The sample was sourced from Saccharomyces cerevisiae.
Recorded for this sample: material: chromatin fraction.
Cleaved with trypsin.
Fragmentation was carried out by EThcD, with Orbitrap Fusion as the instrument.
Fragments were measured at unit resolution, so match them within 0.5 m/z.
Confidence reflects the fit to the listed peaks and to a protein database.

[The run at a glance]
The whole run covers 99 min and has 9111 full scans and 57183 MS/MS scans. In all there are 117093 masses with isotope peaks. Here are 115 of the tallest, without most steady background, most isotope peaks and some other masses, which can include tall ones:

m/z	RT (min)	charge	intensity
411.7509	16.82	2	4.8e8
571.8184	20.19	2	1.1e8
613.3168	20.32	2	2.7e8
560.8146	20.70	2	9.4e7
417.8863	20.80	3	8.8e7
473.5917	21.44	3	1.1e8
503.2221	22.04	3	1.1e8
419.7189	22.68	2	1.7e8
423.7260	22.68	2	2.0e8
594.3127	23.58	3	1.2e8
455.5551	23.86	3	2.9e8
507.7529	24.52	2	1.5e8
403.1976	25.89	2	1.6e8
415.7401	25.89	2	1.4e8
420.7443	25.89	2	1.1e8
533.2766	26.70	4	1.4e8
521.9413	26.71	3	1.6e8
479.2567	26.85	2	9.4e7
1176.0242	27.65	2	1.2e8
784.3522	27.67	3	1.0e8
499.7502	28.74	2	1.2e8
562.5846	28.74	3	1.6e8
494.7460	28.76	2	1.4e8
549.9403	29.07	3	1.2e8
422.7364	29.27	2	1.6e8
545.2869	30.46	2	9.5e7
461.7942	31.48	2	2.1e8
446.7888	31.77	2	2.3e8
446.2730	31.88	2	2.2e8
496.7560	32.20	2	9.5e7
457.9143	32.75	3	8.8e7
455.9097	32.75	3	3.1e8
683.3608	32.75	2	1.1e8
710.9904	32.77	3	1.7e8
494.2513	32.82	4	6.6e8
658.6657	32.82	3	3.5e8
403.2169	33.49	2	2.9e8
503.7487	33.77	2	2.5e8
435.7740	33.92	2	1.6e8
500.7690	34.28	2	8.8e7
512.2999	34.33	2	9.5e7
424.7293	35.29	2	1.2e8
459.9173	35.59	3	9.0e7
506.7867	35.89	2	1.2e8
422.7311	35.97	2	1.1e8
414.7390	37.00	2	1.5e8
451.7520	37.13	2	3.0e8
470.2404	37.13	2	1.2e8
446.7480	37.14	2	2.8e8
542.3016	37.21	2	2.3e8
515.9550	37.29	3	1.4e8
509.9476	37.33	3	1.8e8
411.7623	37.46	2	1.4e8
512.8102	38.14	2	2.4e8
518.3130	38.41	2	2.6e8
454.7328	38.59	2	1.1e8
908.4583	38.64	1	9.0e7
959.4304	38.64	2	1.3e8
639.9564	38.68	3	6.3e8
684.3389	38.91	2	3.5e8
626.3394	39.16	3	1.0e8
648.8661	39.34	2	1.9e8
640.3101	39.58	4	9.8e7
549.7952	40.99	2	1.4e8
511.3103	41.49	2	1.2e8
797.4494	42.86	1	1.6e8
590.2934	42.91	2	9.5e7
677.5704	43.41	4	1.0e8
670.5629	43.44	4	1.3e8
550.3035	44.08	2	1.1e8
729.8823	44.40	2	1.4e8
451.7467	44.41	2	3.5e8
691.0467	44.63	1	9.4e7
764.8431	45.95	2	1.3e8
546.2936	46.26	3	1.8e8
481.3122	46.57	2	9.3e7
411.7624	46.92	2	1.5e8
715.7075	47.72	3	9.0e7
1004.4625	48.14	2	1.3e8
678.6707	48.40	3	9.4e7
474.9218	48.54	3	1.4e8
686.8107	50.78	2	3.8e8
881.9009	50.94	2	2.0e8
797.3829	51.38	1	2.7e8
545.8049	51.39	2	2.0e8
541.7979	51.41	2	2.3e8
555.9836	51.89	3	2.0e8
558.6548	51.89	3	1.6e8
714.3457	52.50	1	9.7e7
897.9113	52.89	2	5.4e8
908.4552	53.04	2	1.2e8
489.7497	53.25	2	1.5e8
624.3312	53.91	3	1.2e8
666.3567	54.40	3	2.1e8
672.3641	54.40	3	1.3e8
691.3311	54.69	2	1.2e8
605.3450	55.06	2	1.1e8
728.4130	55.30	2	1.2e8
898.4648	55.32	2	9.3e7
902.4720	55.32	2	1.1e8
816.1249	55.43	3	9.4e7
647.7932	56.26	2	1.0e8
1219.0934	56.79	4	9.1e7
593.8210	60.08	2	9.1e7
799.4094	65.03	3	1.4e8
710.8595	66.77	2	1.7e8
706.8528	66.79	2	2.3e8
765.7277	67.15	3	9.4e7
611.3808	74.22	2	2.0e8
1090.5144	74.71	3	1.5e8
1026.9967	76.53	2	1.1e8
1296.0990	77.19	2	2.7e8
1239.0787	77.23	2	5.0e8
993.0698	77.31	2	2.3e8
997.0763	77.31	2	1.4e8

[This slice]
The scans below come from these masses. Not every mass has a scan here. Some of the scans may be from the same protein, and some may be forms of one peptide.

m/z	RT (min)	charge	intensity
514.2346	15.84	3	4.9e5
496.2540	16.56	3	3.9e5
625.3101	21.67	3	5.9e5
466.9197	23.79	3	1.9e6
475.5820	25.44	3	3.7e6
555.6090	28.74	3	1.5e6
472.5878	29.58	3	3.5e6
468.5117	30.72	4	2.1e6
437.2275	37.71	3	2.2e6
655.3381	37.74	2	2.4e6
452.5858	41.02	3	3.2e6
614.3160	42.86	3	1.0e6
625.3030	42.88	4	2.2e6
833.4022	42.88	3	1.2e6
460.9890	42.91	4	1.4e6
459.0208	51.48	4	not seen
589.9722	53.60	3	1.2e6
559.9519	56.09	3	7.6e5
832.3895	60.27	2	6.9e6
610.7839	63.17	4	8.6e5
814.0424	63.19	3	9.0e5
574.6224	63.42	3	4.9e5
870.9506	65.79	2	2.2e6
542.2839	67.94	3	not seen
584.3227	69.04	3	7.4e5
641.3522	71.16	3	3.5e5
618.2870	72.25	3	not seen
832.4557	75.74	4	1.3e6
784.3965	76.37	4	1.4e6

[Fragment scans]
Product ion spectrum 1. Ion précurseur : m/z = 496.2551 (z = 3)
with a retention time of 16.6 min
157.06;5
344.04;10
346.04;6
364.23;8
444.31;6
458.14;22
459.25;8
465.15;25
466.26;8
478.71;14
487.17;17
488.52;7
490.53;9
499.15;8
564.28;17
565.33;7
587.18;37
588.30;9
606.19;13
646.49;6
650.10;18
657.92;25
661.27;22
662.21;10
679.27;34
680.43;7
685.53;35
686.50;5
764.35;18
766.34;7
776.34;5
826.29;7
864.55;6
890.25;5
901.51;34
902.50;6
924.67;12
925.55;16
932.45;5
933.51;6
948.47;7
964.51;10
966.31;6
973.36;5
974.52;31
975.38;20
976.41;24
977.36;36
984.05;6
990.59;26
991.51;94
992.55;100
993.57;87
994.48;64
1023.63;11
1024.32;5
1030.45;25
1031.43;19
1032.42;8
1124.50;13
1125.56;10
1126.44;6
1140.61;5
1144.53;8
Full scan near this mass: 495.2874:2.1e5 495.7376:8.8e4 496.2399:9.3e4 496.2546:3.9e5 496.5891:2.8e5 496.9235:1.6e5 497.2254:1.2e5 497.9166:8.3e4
Peak assignments: 1140.61 is y10, 657.92 is y12++, 344.04 is z3, 458.14 is z4, 587.18 is z5, 1124.50 is z10, 606.19 is z11++, 650.10 is z12++, 685.53 is z13++, 364.23 is c4, 465.15 is c5, 564.28 is c6, 764.35 is c8, 901.51 is c9, 1030.45 is c10, 1144.53 is c11, 679.27 is c13++
Shortlist:
1) TASSTVTVHENVNK | 99%
Source protein: SAGA complex subunit SPT7 (SPT7, P35177)

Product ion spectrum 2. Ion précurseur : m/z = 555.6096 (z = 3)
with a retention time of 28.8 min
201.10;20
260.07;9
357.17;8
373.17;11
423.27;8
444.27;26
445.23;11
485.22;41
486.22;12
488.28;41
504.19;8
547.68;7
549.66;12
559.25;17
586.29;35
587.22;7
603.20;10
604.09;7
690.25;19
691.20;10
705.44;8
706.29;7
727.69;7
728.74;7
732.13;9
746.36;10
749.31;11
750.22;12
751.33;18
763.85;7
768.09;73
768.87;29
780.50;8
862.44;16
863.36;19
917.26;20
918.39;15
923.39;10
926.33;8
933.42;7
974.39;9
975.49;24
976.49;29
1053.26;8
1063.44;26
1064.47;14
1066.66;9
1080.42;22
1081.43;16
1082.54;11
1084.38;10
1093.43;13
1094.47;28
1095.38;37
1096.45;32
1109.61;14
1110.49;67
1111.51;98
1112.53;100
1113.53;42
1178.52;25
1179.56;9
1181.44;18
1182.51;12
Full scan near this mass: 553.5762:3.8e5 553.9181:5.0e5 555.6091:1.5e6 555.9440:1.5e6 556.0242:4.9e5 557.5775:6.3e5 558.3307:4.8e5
Peak assignments: 504.19 is y4, 933.42 is y8, 373.17 is z3, 488.28 is z4, 603.20 is z5, 690.25 is z6, 917.26 is z8, 1080.42 is z9, 1181.44 is z10, 423.27 is b7++, 357.17 is c3, 485.22 is c4, 586.29 is c5, 749.31 is c6, 862.44 is c7, 976.49 is c8, 1063.44 is c9, 1178.52 is c10, 260.07 is c2 or z2, 768.09 is z13++ or c13++, 549.66 is parent-H2O+++
Shortlist:
1) NKPQTYLNSDDIEK | 99%
Source protein: Oligomycin resistance ATP-dependent permease YOR1 (YOR1, P53049)

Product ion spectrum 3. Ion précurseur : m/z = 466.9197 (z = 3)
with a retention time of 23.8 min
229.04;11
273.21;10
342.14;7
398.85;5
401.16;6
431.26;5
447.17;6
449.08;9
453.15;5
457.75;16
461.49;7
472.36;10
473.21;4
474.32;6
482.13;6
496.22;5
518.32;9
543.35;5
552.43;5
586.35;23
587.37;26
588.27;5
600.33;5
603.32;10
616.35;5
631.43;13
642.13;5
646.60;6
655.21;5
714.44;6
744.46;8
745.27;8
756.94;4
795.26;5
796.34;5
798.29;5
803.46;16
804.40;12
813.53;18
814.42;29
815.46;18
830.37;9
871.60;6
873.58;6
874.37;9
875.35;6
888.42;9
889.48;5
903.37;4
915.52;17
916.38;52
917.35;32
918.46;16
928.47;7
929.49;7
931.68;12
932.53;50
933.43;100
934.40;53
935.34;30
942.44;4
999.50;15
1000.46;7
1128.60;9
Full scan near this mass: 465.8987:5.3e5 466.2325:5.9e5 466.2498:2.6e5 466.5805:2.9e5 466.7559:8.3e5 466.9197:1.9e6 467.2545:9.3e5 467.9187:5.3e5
Peak assignments: 474.32 is y4, 603.32 is y5, 830.37 is y7, 401.16 is z3, 587.37 is z5, 814.42 is z7, 928.47 is z8, 273.21 is c2, 472.36 is c4, 586.35 is c5, 813.53 is c7, 999.50 is c9, 1128.60 is c10
Shortlist:
1) RVAQNNIEGELR | 99%
Source protein: Tyrosine-protein phosphatase CDC14 (CDC14, Q00684)

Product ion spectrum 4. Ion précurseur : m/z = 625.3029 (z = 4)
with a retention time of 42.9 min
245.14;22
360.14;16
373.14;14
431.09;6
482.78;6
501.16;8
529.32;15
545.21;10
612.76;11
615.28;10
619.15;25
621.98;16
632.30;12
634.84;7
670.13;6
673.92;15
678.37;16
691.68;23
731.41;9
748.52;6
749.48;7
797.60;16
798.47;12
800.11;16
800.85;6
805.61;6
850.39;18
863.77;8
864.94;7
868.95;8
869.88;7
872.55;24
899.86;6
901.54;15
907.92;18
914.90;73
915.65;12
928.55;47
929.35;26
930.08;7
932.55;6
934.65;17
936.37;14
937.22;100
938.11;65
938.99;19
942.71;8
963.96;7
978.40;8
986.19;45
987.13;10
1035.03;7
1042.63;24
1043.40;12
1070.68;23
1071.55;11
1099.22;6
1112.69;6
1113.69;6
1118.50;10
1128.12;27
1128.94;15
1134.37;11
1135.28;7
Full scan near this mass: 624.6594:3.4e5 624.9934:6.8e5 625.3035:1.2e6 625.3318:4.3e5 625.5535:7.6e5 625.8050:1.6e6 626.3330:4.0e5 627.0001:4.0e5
Peak assignments: 868.95 is y16++, 529.32 is z5, 901.54 is z8, 934.65 is z17++, 978.40 is z18++, 1070.68 is z20++, 1128.12 is z21++, 615.28 is b6, 245.14 is c2, 360.14 is c3, 545.21 is c5, 632.30 is c6, 850.39 is c8, 1118.50 is c11, 673.92 is c13++, 731.41 is c14++, 800.11 is c15++, 928.55 is c17++, 1042.63 is c19++, 986.19 is c18++ or y18++
Shortlist:
1) RADANSFAGPNLDDHQEDLLATK | 99%
Source protein: Coatomer subunit gamma (SEC21, P32074)

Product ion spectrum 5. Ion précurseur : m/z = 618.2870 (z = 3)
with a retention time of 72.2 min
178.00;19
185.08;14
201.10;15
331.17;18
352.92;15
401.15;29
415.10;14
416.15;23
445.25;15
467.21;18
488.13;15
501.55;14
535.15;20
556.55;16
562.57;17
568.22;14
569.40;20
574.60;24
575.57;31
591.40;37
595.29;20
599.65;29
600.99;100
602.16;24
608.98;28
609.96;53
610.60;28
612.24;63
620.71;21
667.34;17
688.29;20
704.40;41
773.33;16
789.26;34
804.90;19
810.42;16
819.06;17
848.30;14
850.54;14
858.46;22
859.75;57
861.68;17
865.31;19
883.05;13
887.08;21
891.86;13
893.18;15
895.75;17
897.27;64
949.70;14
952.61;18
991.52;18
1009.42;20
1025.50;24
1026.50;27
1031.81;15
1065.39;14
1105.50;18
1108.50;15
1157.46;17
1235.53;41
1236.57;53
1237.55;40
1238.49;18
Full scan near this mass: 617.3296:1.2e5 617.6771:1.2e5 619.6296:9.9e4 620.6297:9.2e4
Peak assignments: 704.40 is y6, 1025.50 is y9, 331.17 is z3, 591.40 is z5, 688.29 is z6, 789.26 is z7, 952.61 is z8, 1009.42 is z9, 804.90 is z13++, 861.68 is z14++, 535.15 is c4, 1065.39 is c8, 201.10 is a2, 612.24 is parent-H2O+++
Shortlist:
1) DIC(cam)EYFGYTPFLAEK | 95%
Source protein: 25S rRNA (cytosine(2870)-C(5))-methyltransferase (NOP2, P40991)

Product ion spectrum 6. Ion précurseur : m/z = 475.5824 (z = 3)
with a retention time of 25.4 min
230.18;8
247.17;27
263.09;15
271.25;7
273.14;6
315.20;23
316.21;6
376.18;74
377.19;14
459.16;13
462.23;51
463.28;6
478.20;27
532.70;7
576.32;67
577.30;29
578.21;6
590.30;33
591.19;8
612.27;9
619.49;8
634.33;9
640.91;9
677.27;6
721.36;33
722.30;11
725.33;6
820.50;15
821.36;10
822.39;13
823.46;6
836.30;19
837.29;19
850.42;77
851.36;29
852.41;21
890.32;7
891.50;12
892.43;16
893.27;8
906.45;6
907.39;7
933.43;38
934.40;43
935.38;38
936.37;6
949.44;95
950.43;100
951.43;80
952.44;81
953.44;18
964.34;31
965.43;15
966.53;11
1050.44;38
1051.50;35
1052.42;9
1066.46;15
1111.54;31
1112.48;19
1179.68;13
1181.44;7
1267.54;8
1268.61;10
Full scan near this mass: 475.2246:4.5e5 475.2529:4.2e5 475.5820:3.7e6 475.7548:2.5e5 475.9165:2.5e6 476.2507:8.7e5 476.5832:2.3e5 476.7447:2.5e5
Peak assignments: 478.20 is y3, 1066.46 is y8, 315.20 is z2, 462.23 is z3, 576.32 is z4, 836.30 is z6, 949.44 is z7, 1050.44 is z8, 1179.68 is z9, 640.91 is z10++, 230.18 is b2, 247.17 is c2, 376.18 is c3, 590.30 is c5, 721.36 is c6, 850.42 is c7, 964.34 is c8, 1111.54 is c9, 1267.54 is c10, 634.33 is c10++
Shortlist:
1) KTETLMENFRR | 99%
Source protein: RuvB-like protein 1 (RVB1, Q03940)

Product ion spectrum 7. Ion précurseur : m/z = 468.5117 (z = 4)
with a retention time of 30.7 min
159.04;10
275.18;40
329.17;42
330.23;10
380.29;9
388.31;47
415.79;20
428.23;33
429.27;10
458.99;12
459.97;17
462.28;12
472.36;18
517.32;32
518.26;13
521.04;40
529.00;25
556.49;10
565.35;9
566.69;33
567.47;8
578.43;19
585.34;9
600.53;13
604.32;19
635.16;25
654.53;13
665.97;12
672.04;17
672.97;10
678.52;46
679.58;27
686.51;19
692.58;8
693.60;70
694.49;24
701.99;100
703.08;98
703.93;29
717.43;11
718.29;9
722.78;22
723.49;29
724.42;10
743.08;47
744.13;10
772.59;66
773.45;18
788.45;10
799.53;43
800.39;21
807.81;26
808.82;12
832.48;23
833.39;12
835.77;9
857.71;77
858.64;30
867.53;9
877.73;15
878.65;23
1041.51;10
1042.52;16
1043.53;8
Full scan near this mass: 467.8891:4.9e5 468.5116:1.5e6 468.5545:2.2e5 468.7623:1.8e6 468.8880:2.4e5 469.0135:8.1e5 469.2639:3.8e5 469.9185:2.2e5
Peak assignments: 529.00 is y10++, 686.51 is y13++, 159.04 is z1, 329.17 is z3, 428.23 is z4, 565.35 is z5, 415.79 is z8++, 521.04 is z10++, 578.43 is z11++, 678.52 is z13++, 743.08 is z14++, 877.73 is z16++, 275.18 is c2, 388.31 is c3, 517.32 is c4, 604.32 is c5, 717.43 is c6, 832.48 is c7, 1042.52 is c9, 654.53 is c12++, 772.59 is c14++, 857.71 is c16++, 472.36 is y9++ or a4, 799.53 is z15++ or b15++
Shortlist:
1) TRLESLDIPAGHHVAVR | 99%
Source protein: Plasma membrane-associated coenzyme Q6 reductase PGA3 (PGA3, Q12746)

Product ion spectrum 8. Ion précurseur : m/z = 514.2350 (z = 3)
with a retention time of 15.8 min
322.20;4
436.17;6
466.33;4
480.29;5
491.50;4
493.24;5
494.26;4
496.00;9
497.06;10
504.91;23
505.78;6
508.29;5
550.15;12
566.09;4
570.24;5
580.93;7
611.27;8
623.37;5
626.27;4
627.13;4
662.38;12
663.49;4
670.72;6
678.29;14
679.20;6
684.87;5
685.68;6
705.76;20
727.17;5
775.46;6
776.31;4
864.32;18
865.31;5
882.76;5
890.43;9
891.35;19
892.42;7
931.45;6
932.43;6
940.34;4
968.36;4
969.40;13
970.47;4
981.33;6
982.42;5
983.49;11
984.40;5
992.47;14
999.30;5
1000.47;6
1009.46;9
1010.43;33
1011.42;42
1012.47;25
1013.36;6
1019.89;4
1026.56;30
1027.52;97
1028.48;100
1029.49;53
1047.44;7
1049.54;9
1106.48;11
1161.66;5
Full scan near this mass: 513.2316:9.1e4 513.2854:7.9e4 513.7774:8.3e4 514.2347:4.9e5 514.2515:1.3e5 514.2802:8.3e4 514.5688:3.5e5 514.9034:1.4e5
Peak assignments: 322.20 is z2, 436.17 is z3, 493.24 is z4, 550.15 is z5, 678.29 is z6, 931.45 is z8, 662.38 is z11++, 705.76 is z12++, 496.00 is c4, 611.27 is c5, 864.32 is c7, 992.47 is c8, 497.06 is c8++, 1049.54 is c9, 1106.48 is c10
Shortlist:
1) NSYNDRPQGGNYR | 99%
Source protein: ATP-dependent RNA helicase DBP2 (DBP2, P24783)

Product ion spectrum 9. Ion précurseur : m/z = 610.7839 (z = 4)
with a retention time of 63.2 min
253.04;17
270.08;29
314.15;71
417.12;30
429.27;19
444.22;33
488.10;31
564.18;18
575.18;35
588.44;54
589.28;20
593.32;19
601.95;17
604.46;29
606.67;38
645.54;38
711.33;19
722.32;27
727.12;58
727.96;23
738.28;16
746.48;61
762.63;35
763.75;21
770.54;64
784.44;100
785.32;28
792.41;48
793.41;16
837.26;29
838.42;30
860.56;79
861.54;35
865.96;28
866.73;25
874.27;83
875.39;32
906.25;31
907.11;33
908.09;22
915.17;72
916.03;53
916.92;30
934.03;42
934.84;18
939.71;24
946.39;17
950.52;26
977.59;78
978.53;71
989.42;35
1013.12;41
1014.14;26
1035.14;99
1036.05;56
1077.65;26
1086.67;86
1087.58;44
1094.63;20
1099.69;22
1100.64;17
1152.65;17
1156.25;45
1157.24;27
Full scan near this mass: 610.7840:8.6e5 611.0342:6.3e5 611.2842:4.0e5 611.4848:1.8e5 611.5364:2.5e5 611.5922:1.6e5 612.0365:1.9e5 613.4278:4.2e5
Peak assignments: 738.28 is y6, 792.41 is y13++, 1094.63 is y17++, 488.10 is z4, 575.18 is z5, 722.32 is z6, 837.26 is z7, 950.52 is z8, 588.44 is z10++, 645.54 is z11++, 727.12 is z12++, 784.44 is z13++, 865.96 is z14++, 939.71 is z15++, 1013.12 is z16++, 1086.67 is z17++, 253.04 is b2, 270.08 is c2, 417.12 is c3, 564.18 is c4, 711.33 is c5, 874.27 is c6, 989.42 is c7, 746.48 is c11++, 860.56 is c13++, 934.03 is c14++, 977.59 is c15++, 1035.14 is c16++, 1099.69 is c17++, 1156.25 is c18++
Shortlist:
1) DHFFFYDYNKPLDFSDEIK | 99%
Source protein: Protein-lysine N-methyltransferase EFM5 (EFM5, P53200)

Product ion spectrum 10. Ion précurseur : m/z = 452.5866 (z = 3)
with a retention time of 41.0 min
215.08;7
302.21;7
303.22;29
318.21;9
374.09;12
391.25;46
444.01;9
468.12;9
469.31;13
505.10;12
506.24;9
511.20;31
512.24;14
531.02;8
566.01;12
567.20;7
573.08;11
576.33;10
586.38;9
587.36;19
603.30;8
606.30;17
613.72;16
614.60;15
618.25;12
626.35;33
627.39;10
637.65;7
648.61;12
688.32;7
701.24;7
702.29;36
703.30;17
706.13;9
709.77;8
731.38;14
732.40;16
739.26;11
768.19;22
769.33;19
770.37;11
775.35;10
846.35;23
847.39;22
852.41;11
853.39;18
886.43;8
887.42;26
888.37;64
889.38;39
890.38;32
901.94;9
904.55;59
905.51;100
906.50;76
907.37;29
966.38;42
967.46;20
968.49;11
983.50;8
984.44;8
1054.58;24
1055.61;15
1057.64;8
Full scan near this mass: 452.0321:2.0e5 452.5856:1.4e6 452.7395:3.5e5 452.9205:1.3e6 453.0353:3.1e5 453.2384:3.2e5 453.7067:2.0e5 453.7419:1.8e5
Peak assignments: 391.25 is z3, 618.25 is z5, 731.38 is z6, 846.35 is z7, 983.50 is z8, 1054.58 is z9, 606.30 is z10++, 303.22 is c2, 511.20 is c4, 626.35 is c5, 739.26 is c6, 852.41 is c7, 966.38 is c8, 374.09 is c3 or y6++
Shortlist:
1) ERAHDLLNFIK | 99%
Source protein: 5'-3' exoribonuclease 1 (XRN1, P22147)

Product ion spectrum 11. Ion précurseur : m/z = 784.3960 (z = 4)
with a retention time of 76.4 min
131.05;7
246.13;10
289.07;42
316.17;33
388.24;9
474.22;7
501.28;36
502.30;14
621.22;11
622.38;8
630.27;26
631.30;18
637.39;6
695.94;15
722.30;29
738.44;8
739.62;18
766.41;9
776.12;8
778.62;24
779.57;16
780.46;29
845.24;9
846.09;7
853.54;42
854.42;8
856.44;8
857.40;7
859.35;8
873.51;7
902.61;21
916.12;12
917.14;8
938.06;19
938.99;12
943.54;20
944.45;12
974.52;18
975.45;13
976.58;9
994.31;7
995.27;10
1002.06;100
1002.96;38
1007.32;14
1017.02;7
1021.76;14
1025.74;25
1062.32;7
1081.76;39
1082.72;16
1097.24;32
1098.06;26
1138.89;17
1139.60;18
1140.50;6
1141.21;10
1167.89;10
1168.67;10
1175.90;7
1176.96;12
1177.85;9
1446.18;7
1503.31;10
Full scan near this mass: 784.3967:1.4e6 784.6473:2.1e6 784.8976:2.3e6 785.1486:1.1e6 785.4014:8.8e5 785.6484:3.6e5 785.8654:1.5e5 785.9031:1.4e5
Peak assignments: 637.39 is y5, 738.44 is y6, 853.54 is y15++, 131.05 is z1, 246.13 is z2, 474.22 is z4, 621.22 is z5, 722.30 is z6, 859.35 is z7, 739.62 is z13++, 902.61 is z16++, 1097.24 is z19++, 1002.06 is z26+++, 289.07 is c2, 388.24 is c3, 501.28 is c4, 630.27 is c5, 856.44 is c7, 943.54 is c8, 938.06 is c16++, 1081.76 is c19++, 1503.31 is c26++, 974.52 is y17++ or z8
Shortlist:
1) DRVLELLSNFQNLVSEISSDHTFVEDK | 99%
Source protein: Coatomer subunit delta (RET2, P43621)

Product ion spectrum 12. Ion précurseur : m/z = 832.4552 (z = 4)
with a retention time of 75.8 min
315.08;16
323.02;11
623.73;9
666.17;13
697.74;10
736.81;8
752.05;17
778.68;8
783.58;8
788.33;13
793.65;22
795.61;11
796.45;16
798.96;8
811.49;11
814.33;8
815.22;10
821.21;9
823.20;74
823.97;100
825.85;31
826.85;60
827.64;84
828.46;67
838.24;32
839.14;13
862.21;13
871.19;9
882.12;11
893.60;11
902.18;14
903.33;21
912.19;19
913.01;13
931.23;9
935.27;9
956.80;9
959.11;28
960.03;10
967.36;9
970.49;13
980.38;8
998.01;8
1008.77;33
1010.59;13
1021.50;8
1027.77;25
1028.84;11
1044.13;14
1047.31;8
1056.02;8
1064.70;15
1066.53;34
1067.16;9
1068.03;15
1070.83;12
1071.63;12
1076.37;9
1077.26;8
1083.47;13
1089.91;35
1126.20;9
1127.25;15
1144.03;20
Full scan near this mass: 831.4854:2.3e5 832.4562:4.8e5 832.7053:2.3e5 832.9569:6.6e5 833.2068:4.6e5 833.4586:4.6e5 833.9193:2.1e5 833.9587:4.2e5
Peak assignments: 959.11 is y16++, 1044.13 is z18++
Shortlist:
1) GWGQSIIIGVAAAGEEISTRPFQLVTGRVWK | 40%
2) none of these | 60%
Source protein: S-(hydroxymethyl)glutathione dehydrogenase (SFA1, P32771), if the peptide is right

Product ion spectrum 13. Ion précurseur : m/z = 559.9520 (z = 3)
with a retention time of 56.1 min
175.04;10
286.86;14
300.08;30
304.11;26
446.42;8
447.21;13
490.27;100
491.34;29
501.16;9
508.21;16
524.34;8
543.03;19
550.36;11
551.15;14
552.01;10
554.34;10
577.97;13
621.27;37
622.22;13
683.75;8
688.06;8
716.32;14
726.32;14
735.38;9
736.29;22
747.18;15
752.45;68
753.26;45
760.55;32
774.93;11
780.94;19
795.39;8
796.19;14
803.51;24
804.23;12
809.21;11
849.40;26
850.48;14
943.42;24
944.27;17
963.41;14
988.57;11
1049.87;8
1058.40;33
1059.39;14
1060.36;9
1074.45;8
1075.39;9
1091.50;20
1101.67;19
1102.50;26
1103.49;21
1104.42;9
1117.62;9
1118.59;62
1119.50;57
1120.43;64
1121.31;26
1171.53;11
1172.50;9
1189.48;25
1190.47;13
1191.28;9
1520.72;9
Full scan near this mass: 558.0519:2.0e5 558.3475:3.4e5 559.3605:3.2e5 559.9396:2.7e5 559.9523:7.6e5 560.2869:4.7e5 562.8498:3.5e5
Peak assignments: 175.04 is y1, 524.34 is y4, 760.55 is y12++, 508.21 is z4, 621.27 is z5, 736.29 is z6, 849.40 is z7, 963.41 is z8, 1189.48 is z10, 780.94 is z13++, 577.97 is b10++, 304.11 is c3, 716.32 is c6, 943.42 is c8, 1058.40 is c9, 1171.53 is c10, 1520.72 is c13, 490.27 is c4 or y8++, 752.45 is z12++ or y6
Shortlist:
1) TGKWEPNLDLFMAR | 99%
Source protein: Endoplasmic oxidoreductin-1 (ERO1, Q03103)

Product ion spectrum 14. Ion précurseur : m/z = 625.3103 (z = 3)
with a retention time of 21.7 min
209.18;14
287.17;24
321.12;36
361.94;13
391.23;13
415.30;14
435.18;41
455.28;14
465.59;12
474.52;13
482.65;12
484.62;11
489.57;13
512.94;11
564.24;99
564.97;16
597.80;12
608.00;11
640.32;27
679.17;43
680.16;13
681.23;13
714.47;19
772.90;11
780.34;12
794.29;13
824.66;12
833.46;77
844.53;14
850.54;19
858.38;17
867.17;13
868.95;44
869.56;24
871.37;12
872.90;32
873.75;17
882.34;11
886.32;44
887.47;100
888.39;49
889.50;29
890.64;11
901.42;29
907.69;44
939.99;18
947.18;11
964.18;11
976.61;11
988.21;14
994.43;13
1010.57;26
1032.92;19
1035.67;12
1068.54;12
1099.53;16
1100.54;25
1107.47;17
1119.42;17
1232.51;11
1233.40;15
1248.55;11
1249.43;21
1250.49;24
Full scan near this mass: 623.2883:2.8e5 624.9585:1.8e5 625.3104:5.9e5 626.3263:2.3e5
Peak assignments: 287.17 is z2, 415.30 is z3, 640.32 is z5, 1010.57 is z8, 321.12 is c2, 435.18 is c3, 564.24 is c4, 679.17 is c5, 794.29 is c6, 994.43 is c8, 1107.47 is c9, 872.90 is c14++
Shortlist:
1) RFNEDDAELQQPQRK | 98%
Source protein: Nucleolar complex protein 14 (NOP14, Q99207)

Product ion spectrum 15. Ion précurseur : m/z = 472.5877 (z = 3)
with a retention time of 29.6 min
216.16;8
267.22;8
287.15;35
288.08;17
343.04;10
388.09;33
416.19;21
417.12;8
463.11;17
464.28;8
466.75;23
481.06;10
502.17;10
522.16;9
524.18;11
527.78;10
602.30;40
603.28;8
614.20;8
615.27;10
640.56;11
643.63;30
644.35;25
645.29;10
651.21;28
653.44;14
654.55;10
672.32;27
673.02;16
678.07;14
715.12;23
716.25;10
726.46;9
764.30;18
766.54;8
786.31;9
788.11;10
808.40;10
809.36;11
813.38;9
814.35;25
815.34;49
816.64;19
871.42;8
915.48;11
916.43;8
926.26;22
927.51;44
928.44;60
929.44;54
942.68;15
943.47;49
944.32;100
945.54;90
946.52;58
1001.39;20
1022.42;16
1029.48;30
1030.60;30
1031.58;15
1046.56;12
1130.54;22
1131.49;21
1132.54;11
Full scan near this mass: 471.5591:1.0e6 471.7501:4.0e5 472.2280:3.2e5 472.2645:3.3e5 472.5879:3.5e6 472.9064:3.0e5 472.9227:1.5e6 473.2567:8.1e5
Peak assignments: 287.15 is z2, 416.19 is z3, 602.30 is z5, 915.48 is z8, 1029.48 is z9, 927.51 is b8, 388.09 is c3, 502.17 is c4, 615.27 is c5, 815.34 is c7, 944.32 is c8, 1001.39 is c9, 1130.54 is c10, 643.63 is c11++, 343.04 is a3 or b6++
Shortlist:
1) QLENISLEGERK | 99%
Source protein: 5'-3' exoribonuclease 1 (XRN1, P22147)

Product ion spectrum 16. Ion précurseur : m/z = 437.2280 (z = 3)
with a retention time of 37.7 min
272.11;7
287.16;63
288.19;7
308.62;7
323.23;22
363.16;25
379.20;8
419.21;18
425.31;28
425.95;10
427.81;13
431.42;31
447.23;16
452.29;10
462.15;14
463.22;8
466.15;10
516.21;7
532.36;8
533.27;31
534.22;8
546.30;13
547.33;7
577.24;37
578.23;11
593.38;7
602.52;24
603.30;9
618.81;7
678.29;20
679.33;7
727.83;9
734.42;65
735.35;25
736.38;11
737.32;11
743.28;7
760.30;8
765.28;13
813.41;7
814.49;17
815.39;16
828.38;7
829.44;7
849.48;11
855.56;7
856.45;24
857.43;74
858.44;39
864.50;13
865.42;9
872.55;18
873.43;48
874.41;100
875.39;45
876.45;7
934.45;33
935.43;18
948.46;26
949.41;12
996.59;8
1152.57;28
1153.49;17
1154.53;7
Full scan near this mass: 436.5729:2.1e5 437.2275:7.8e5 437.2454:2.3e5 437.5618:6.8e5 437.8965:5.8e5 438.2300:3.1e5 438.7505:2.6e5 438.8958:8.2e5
Peak assignments: 379.20 is y3, 363.16 is z3, 462.15 is z4, 678.29 is z6, 765.28 is z7, 864.50 is z8, 287.16 is c2, 447.23 is c3, 546.30 is c4, 734.42 is c6, 849.48 is c7, 425.31 is c7++, 948.46 is c8, 1152.57 is c10, 431.42 is parent-H2O+++
Shortlist:
1) RIC(cam)VSTDVFGR | 99%
Source protein: ATP-dependent RNA helicase SUB2 (SUB2, Q07478)

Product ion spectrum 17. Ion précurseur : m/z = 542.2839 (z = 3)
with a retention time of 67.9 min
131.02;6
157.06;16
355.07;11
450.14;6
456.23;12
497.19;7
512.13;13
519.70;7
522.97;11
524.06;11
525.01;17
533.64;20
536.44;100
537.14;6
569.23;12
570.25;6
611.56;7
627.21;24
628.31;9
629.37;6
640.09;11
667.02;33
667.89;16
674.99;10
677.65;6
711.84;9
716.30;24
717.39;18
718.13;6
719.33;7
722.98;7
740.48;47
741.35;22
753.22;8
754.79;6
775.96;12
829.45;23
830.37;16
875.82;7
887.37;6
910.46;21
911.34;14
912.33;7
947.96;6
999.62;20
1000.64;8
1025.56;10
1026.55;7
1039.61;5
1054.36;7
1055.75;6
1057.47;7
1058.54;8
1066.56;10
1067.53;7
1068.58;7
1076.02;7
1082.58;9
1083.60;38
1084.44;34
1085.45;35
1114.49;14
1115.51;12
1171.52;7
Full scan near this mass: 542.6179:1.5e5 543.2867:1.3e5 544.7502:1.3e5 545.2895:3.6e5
Peak assignments: 674.99 is y12++, 131.02 is z1, 355.07 is z3, 456.23 is z4, 569.23 is z5, 716.30 is z6, 829.45 is z7, 999.62 is z9, 1114.49 is z10, 667.02 is z12++, 512.13 is c4, 627.21 is c5, 910.46 is c8, 1057.47 is c9, 740.48 is z13++ or c6, 536.44 is parent-H2O+++
Shortlist:
1) EFAFDLGLFITHSK | 99%
Source protein: 5'-3' exoribonuclease 1 (XRN1, P22147)

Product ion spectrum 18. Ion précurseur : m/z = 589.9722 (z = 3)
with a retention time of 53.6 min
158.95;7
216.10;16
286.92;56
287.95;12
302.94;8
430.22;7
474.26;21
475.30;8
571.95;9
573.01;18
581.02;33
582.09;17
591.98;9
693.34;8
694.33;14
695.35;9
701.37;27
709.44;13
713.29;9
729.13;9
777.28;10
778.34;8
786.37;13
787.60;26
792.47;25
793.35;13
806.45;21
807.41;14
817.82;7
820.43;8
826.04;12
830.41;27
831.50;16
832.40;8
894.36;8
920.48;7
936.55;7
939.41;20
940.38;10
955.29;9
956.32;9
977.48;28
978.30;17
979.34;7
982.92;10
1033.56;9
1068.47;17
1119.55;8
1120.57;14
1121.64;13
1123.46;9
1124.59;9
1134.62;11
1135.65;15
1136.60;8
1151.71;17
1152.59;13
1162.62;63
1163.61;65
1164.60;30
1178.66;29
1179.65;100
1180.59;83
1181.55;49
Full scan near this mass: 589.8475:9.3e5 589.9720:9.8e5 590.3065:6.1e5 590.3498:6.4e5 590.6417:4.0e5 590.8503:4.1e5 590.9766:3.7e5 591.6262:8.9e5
Peak assignments: 158.95 is z1, 216.10 is z2, 792.47 is z7, 939.41 is z8, 1068.47 is z9, 713.29 is z12++, 826.04 is z14++, 474.26 is c4, 701.37 is c6, 830.41 is c7, 977.48 is c8, 777.28 is y13++ or c13++
Shortlist:
1) TILENIEFLPNHDGR | 99%
Source protein: SED5-binding protein 2 (SFB2, P53953)

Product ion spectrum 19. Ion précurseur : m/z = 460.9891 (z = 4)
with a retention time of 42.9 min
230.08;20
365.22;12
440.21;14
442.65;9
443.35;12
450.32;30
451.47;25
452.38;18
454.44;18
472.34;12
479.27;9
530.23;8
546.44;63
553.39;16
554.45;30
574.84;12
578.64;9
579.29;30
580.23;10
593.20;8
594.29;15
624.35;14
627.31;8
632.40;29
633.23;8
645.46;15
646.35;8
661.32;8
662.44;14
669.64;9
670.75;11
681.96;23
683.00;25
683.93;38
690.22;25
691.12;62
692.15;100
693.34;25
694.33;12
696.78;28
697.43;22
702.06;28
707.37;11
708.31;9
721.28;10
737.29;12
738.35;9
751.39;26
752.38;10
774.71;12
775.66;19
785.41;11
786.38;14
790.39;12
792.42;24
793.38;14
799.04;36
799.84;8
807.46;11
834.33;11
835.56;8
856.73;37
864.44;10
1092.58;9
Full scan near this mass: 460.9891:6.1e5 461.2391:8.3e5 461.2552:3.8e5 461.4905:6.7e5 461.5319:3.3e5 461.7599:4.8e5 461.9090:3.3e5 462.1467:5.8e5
Peak assignments: 554.45 is y10++, 440.21 is z4, 553.39 is z5, 624.35 is z6, 737.29 is z7, 546.44 is z10++, 574.84 is z11++, 632.40 is z12++, 450.32 is c3, 579.29 is c4, 751.39 is c6, 645.46 is c11++, 702.06 is c12++, 799.04 is c14++, 856.73 is c15++
Shortlist:
1) YLREDGWPALAIHGDK | 99%
Source protein: ATP-dependent RNA helicase DBP2 (DBP2, P24783)

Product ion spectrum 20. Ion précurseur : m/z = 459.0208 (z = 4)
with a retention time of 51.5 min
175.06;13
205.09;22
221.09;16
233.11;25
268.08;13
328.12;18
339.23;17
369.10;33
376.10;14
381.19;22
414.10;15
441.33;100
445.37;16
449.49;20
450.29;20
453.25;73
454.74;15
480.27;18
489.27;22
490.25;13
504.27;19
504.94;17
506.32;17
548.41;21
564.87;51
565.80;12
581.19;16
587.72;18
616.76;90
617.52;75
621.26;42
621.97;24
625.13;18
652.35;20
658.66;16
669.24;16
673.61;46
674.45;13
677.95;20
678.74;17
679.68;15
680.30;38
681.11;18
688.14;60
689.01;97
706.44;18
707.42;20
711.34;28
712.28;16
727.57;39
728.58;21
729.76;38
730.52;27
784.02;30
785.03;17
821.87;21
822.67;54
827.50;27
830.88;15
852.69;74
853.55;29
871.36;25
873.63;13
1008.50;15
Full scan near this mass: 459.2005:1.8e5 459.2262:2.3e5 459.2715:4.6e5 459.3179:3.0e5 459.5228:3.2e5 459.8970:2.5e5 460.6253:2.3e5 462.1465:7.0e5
Peak assignments: 625.13 is y10++, 873.63 is y15++, 268.08 is z2, 381.19 is z3, 480.27 is z4, 706.44 is z6, 504.27 is z8++, 616.76 is z10++, 673.61 is z11++, 729.76 is z12++, 175.06 is b2, 376.10 is c4, 489.27 is c5, 827.50 is c8, 564.87 is c10++, 621.26 is c11++, 677.95 is c12++, 727.57 is c13++, 784.02 is c14++, 852.69 is c15++
Shortlist:
1) SSSPIIKPDWIIVIHK | 99%
Source protein: Replication factor C subunit 5 (RFC5, P38251)

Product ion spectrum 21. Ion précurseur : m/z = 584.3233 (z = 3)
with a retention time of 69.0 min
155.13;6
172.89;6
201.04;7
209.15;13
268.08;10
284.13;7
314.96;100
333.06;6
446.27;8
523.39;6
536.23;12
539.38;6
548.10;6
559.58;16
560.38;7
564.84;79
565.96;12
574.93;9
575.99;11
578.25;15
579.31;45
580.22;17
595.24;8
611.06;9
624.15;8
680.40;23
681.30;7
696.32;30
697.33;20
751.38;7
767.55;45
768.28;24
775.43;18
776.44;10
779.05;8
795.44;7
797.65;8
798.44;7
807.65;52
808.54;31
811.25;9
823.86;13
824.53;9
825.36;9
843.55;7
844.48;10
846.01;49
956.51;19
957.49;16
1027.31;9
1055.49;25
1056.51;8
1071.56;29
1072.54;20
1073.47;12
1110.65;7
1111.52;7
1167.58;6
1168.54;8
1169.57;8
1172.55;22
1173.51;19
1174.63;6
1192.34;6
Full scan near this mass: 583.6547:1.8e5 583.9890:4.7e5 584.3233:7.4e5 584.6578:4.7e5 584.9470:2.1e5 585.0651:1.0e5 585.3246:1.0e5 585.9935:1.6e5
Peak assignments: no assignments
Shortlist: none found

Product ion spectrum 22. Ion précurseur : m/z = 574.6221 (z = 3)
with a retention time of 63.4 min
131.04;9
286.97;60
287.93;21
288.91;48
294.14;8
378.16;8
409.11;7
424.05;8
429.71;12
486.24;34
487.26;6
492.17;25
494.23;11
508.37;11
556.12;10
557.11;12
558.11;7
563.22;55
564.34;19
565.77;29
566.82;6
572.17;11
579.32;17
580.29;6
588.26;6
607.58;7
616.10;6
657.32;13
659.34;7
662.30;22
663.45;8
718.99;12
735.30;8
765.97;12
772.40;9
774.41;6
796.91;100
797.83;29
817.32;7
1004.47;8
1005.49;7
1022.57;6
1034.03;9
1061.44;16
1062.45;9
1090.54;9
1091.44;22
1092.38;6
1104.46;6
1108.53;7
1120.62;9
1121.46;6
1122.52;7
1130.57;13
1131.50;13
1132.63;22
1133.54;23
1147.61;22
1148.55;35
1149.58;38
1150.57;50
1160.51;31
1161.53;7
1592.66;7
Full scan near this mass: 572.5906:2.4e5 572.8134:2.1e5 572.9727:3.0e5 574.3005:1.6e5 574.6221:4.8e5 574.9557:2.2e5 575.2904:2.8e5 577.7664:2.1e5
Peak assignments: 294.14 is y2, 409.11 is y3, 508.37 is y4, 579.32 is y5, 735.30 is y7, 131.04 is z1, 492.17 is z4, 563.22 is z5, 662.30 is z6, 1108.53 is z10, 429.71 is b7++, 494.23 is b8++, 572.17 is b10++, 657.32 is b12++, 486.24 is c4, 1004.47 is c8, 1061.44 is c9, 1160.51 is c10, 1592.66 is c14, 796.91 is c14++
Shortlist:
1) HPFSEFLEGVAVDFK | 99%
Source protein: Chromatin structure-remodeling complex protein RSC6 (RSC6, P25632)

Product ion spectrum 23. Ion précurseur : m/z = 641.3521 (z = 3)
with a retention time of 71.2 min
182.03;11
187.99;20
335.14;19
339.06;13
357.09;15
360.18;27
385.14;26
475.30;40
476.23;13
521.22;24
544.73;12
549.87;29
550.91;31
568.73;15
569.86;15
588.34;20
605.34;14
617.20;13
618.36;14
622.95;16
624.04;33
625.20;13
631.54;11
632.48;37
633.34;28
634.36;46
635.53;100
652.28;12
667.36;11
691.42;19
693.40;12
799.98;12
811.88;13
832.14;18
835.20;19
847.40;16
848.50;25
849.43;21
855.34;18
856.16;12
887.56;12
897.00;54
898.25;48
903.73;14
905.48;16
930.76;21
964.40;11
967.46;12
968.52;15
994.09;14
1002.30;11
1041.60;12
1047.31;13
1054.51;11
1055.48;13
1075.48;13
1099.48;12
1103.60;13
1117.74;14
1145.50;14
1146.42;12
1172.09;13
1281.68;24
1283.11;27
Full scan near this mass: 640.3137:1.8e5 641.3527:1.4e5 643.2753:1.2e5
Peak assignments: 187.99 is z2, 335.14 is z3, 521.22 is z4, 634.36 is z5, 1075.48 is z9, 693.40 is b12++, 360.18 is c3, 475.30 is c4, 588.34 is c5, 848.50 is c7, 897.00 is c15++, 635.53 is parent-H2O+++
Shortlist:
1) KITDLFLDTPQIWFGK | 90%
Source protein: Protein BCH1 (BCH1, Q05029)

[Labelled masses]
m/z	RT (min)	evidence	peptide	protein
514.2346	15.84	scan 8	NSYNDRPQGGNYR	DBP2
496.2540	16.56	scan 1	TASSTVTVHENVNK	SPT7
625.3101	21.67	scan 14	RFNEDDAELQQPQRK	NOP14
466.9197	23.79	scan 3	RVAQNNIEGELR	CDC14
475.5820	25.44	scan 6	KTETLMENFRR	RVB1
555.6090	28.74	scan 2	NKPQTYLNSDDIEK	YOR1
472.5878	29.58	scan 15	QLENISLEGERK	XRN1
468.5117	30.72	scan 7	TRLESLDIPAGHHVAVR	PGA3
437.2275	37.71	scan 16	RIC(cam)VSTDVFGR	SUB2
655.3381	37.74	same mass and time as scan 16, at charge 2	RIC(cam)VSTDVFGR	SUB2
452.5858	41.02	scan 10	ERAHDLLNFIK	XRN1
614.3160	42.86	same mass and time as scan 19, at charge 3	YLREDGWPALAIHGDK	DBP2
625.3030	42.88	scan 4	RADANSFAGPNLDDHQEDLLATK	SEC21
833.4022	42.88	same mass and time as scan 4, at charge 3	RADANSFAGPNLDDHQEDLLATK	SEC21
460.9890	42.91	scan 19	YLREDGWPALAIHGDK	DBP2
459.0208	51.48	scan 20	SSSPIIKPDWIIVIHK	RFC5
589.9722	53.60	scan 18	TILENIEFLPNHDGR	SFB2
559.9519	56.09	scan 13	TGKWEPNLDLFMAR	ERO1
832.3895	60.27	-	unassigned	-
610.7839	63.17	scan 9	DHFFFYDYNKPLDFSDEIK	EFM5
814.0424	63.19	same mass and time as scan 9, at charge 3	DHFFFYDYNKPLDFSDEIK	EFM5
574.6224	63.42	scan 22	HPFSEFLEGVAVDFK	RSC6
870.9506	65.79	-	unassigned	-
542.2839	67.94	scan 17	EFAFDLGLFITHSK	XRN1
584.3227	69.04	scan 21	unassigned	-
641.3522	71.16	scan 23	KITDLFLDTPQIWFGK	BCH1
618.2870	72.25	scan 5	DIC(cam)EYFGYTPFLAEK	NOP2
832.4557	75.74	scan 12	GWGQSIIIGVAAAGEEISTRPFQLVTGRVWK (only a guess)	SFA1, if the peptide is right
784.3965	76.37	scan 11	DRVLELLSNFQNLVSEISSDHTFVEDK	RET2

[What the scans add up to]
- Scans 8 and 19: 2 peptides of ATP-dependent RNA helicase DBP2 (DBP2, P24783). These scans cover residues 31-43 and 379-394 of its 546 residues.
- Scans 10, 15 and 17: 3 peptides of 5'-3' exoribonuclease 1 (XRN1, P22147). These scans cover residues 363-374, 435-448 and 1282-1292 of its 1528 residues.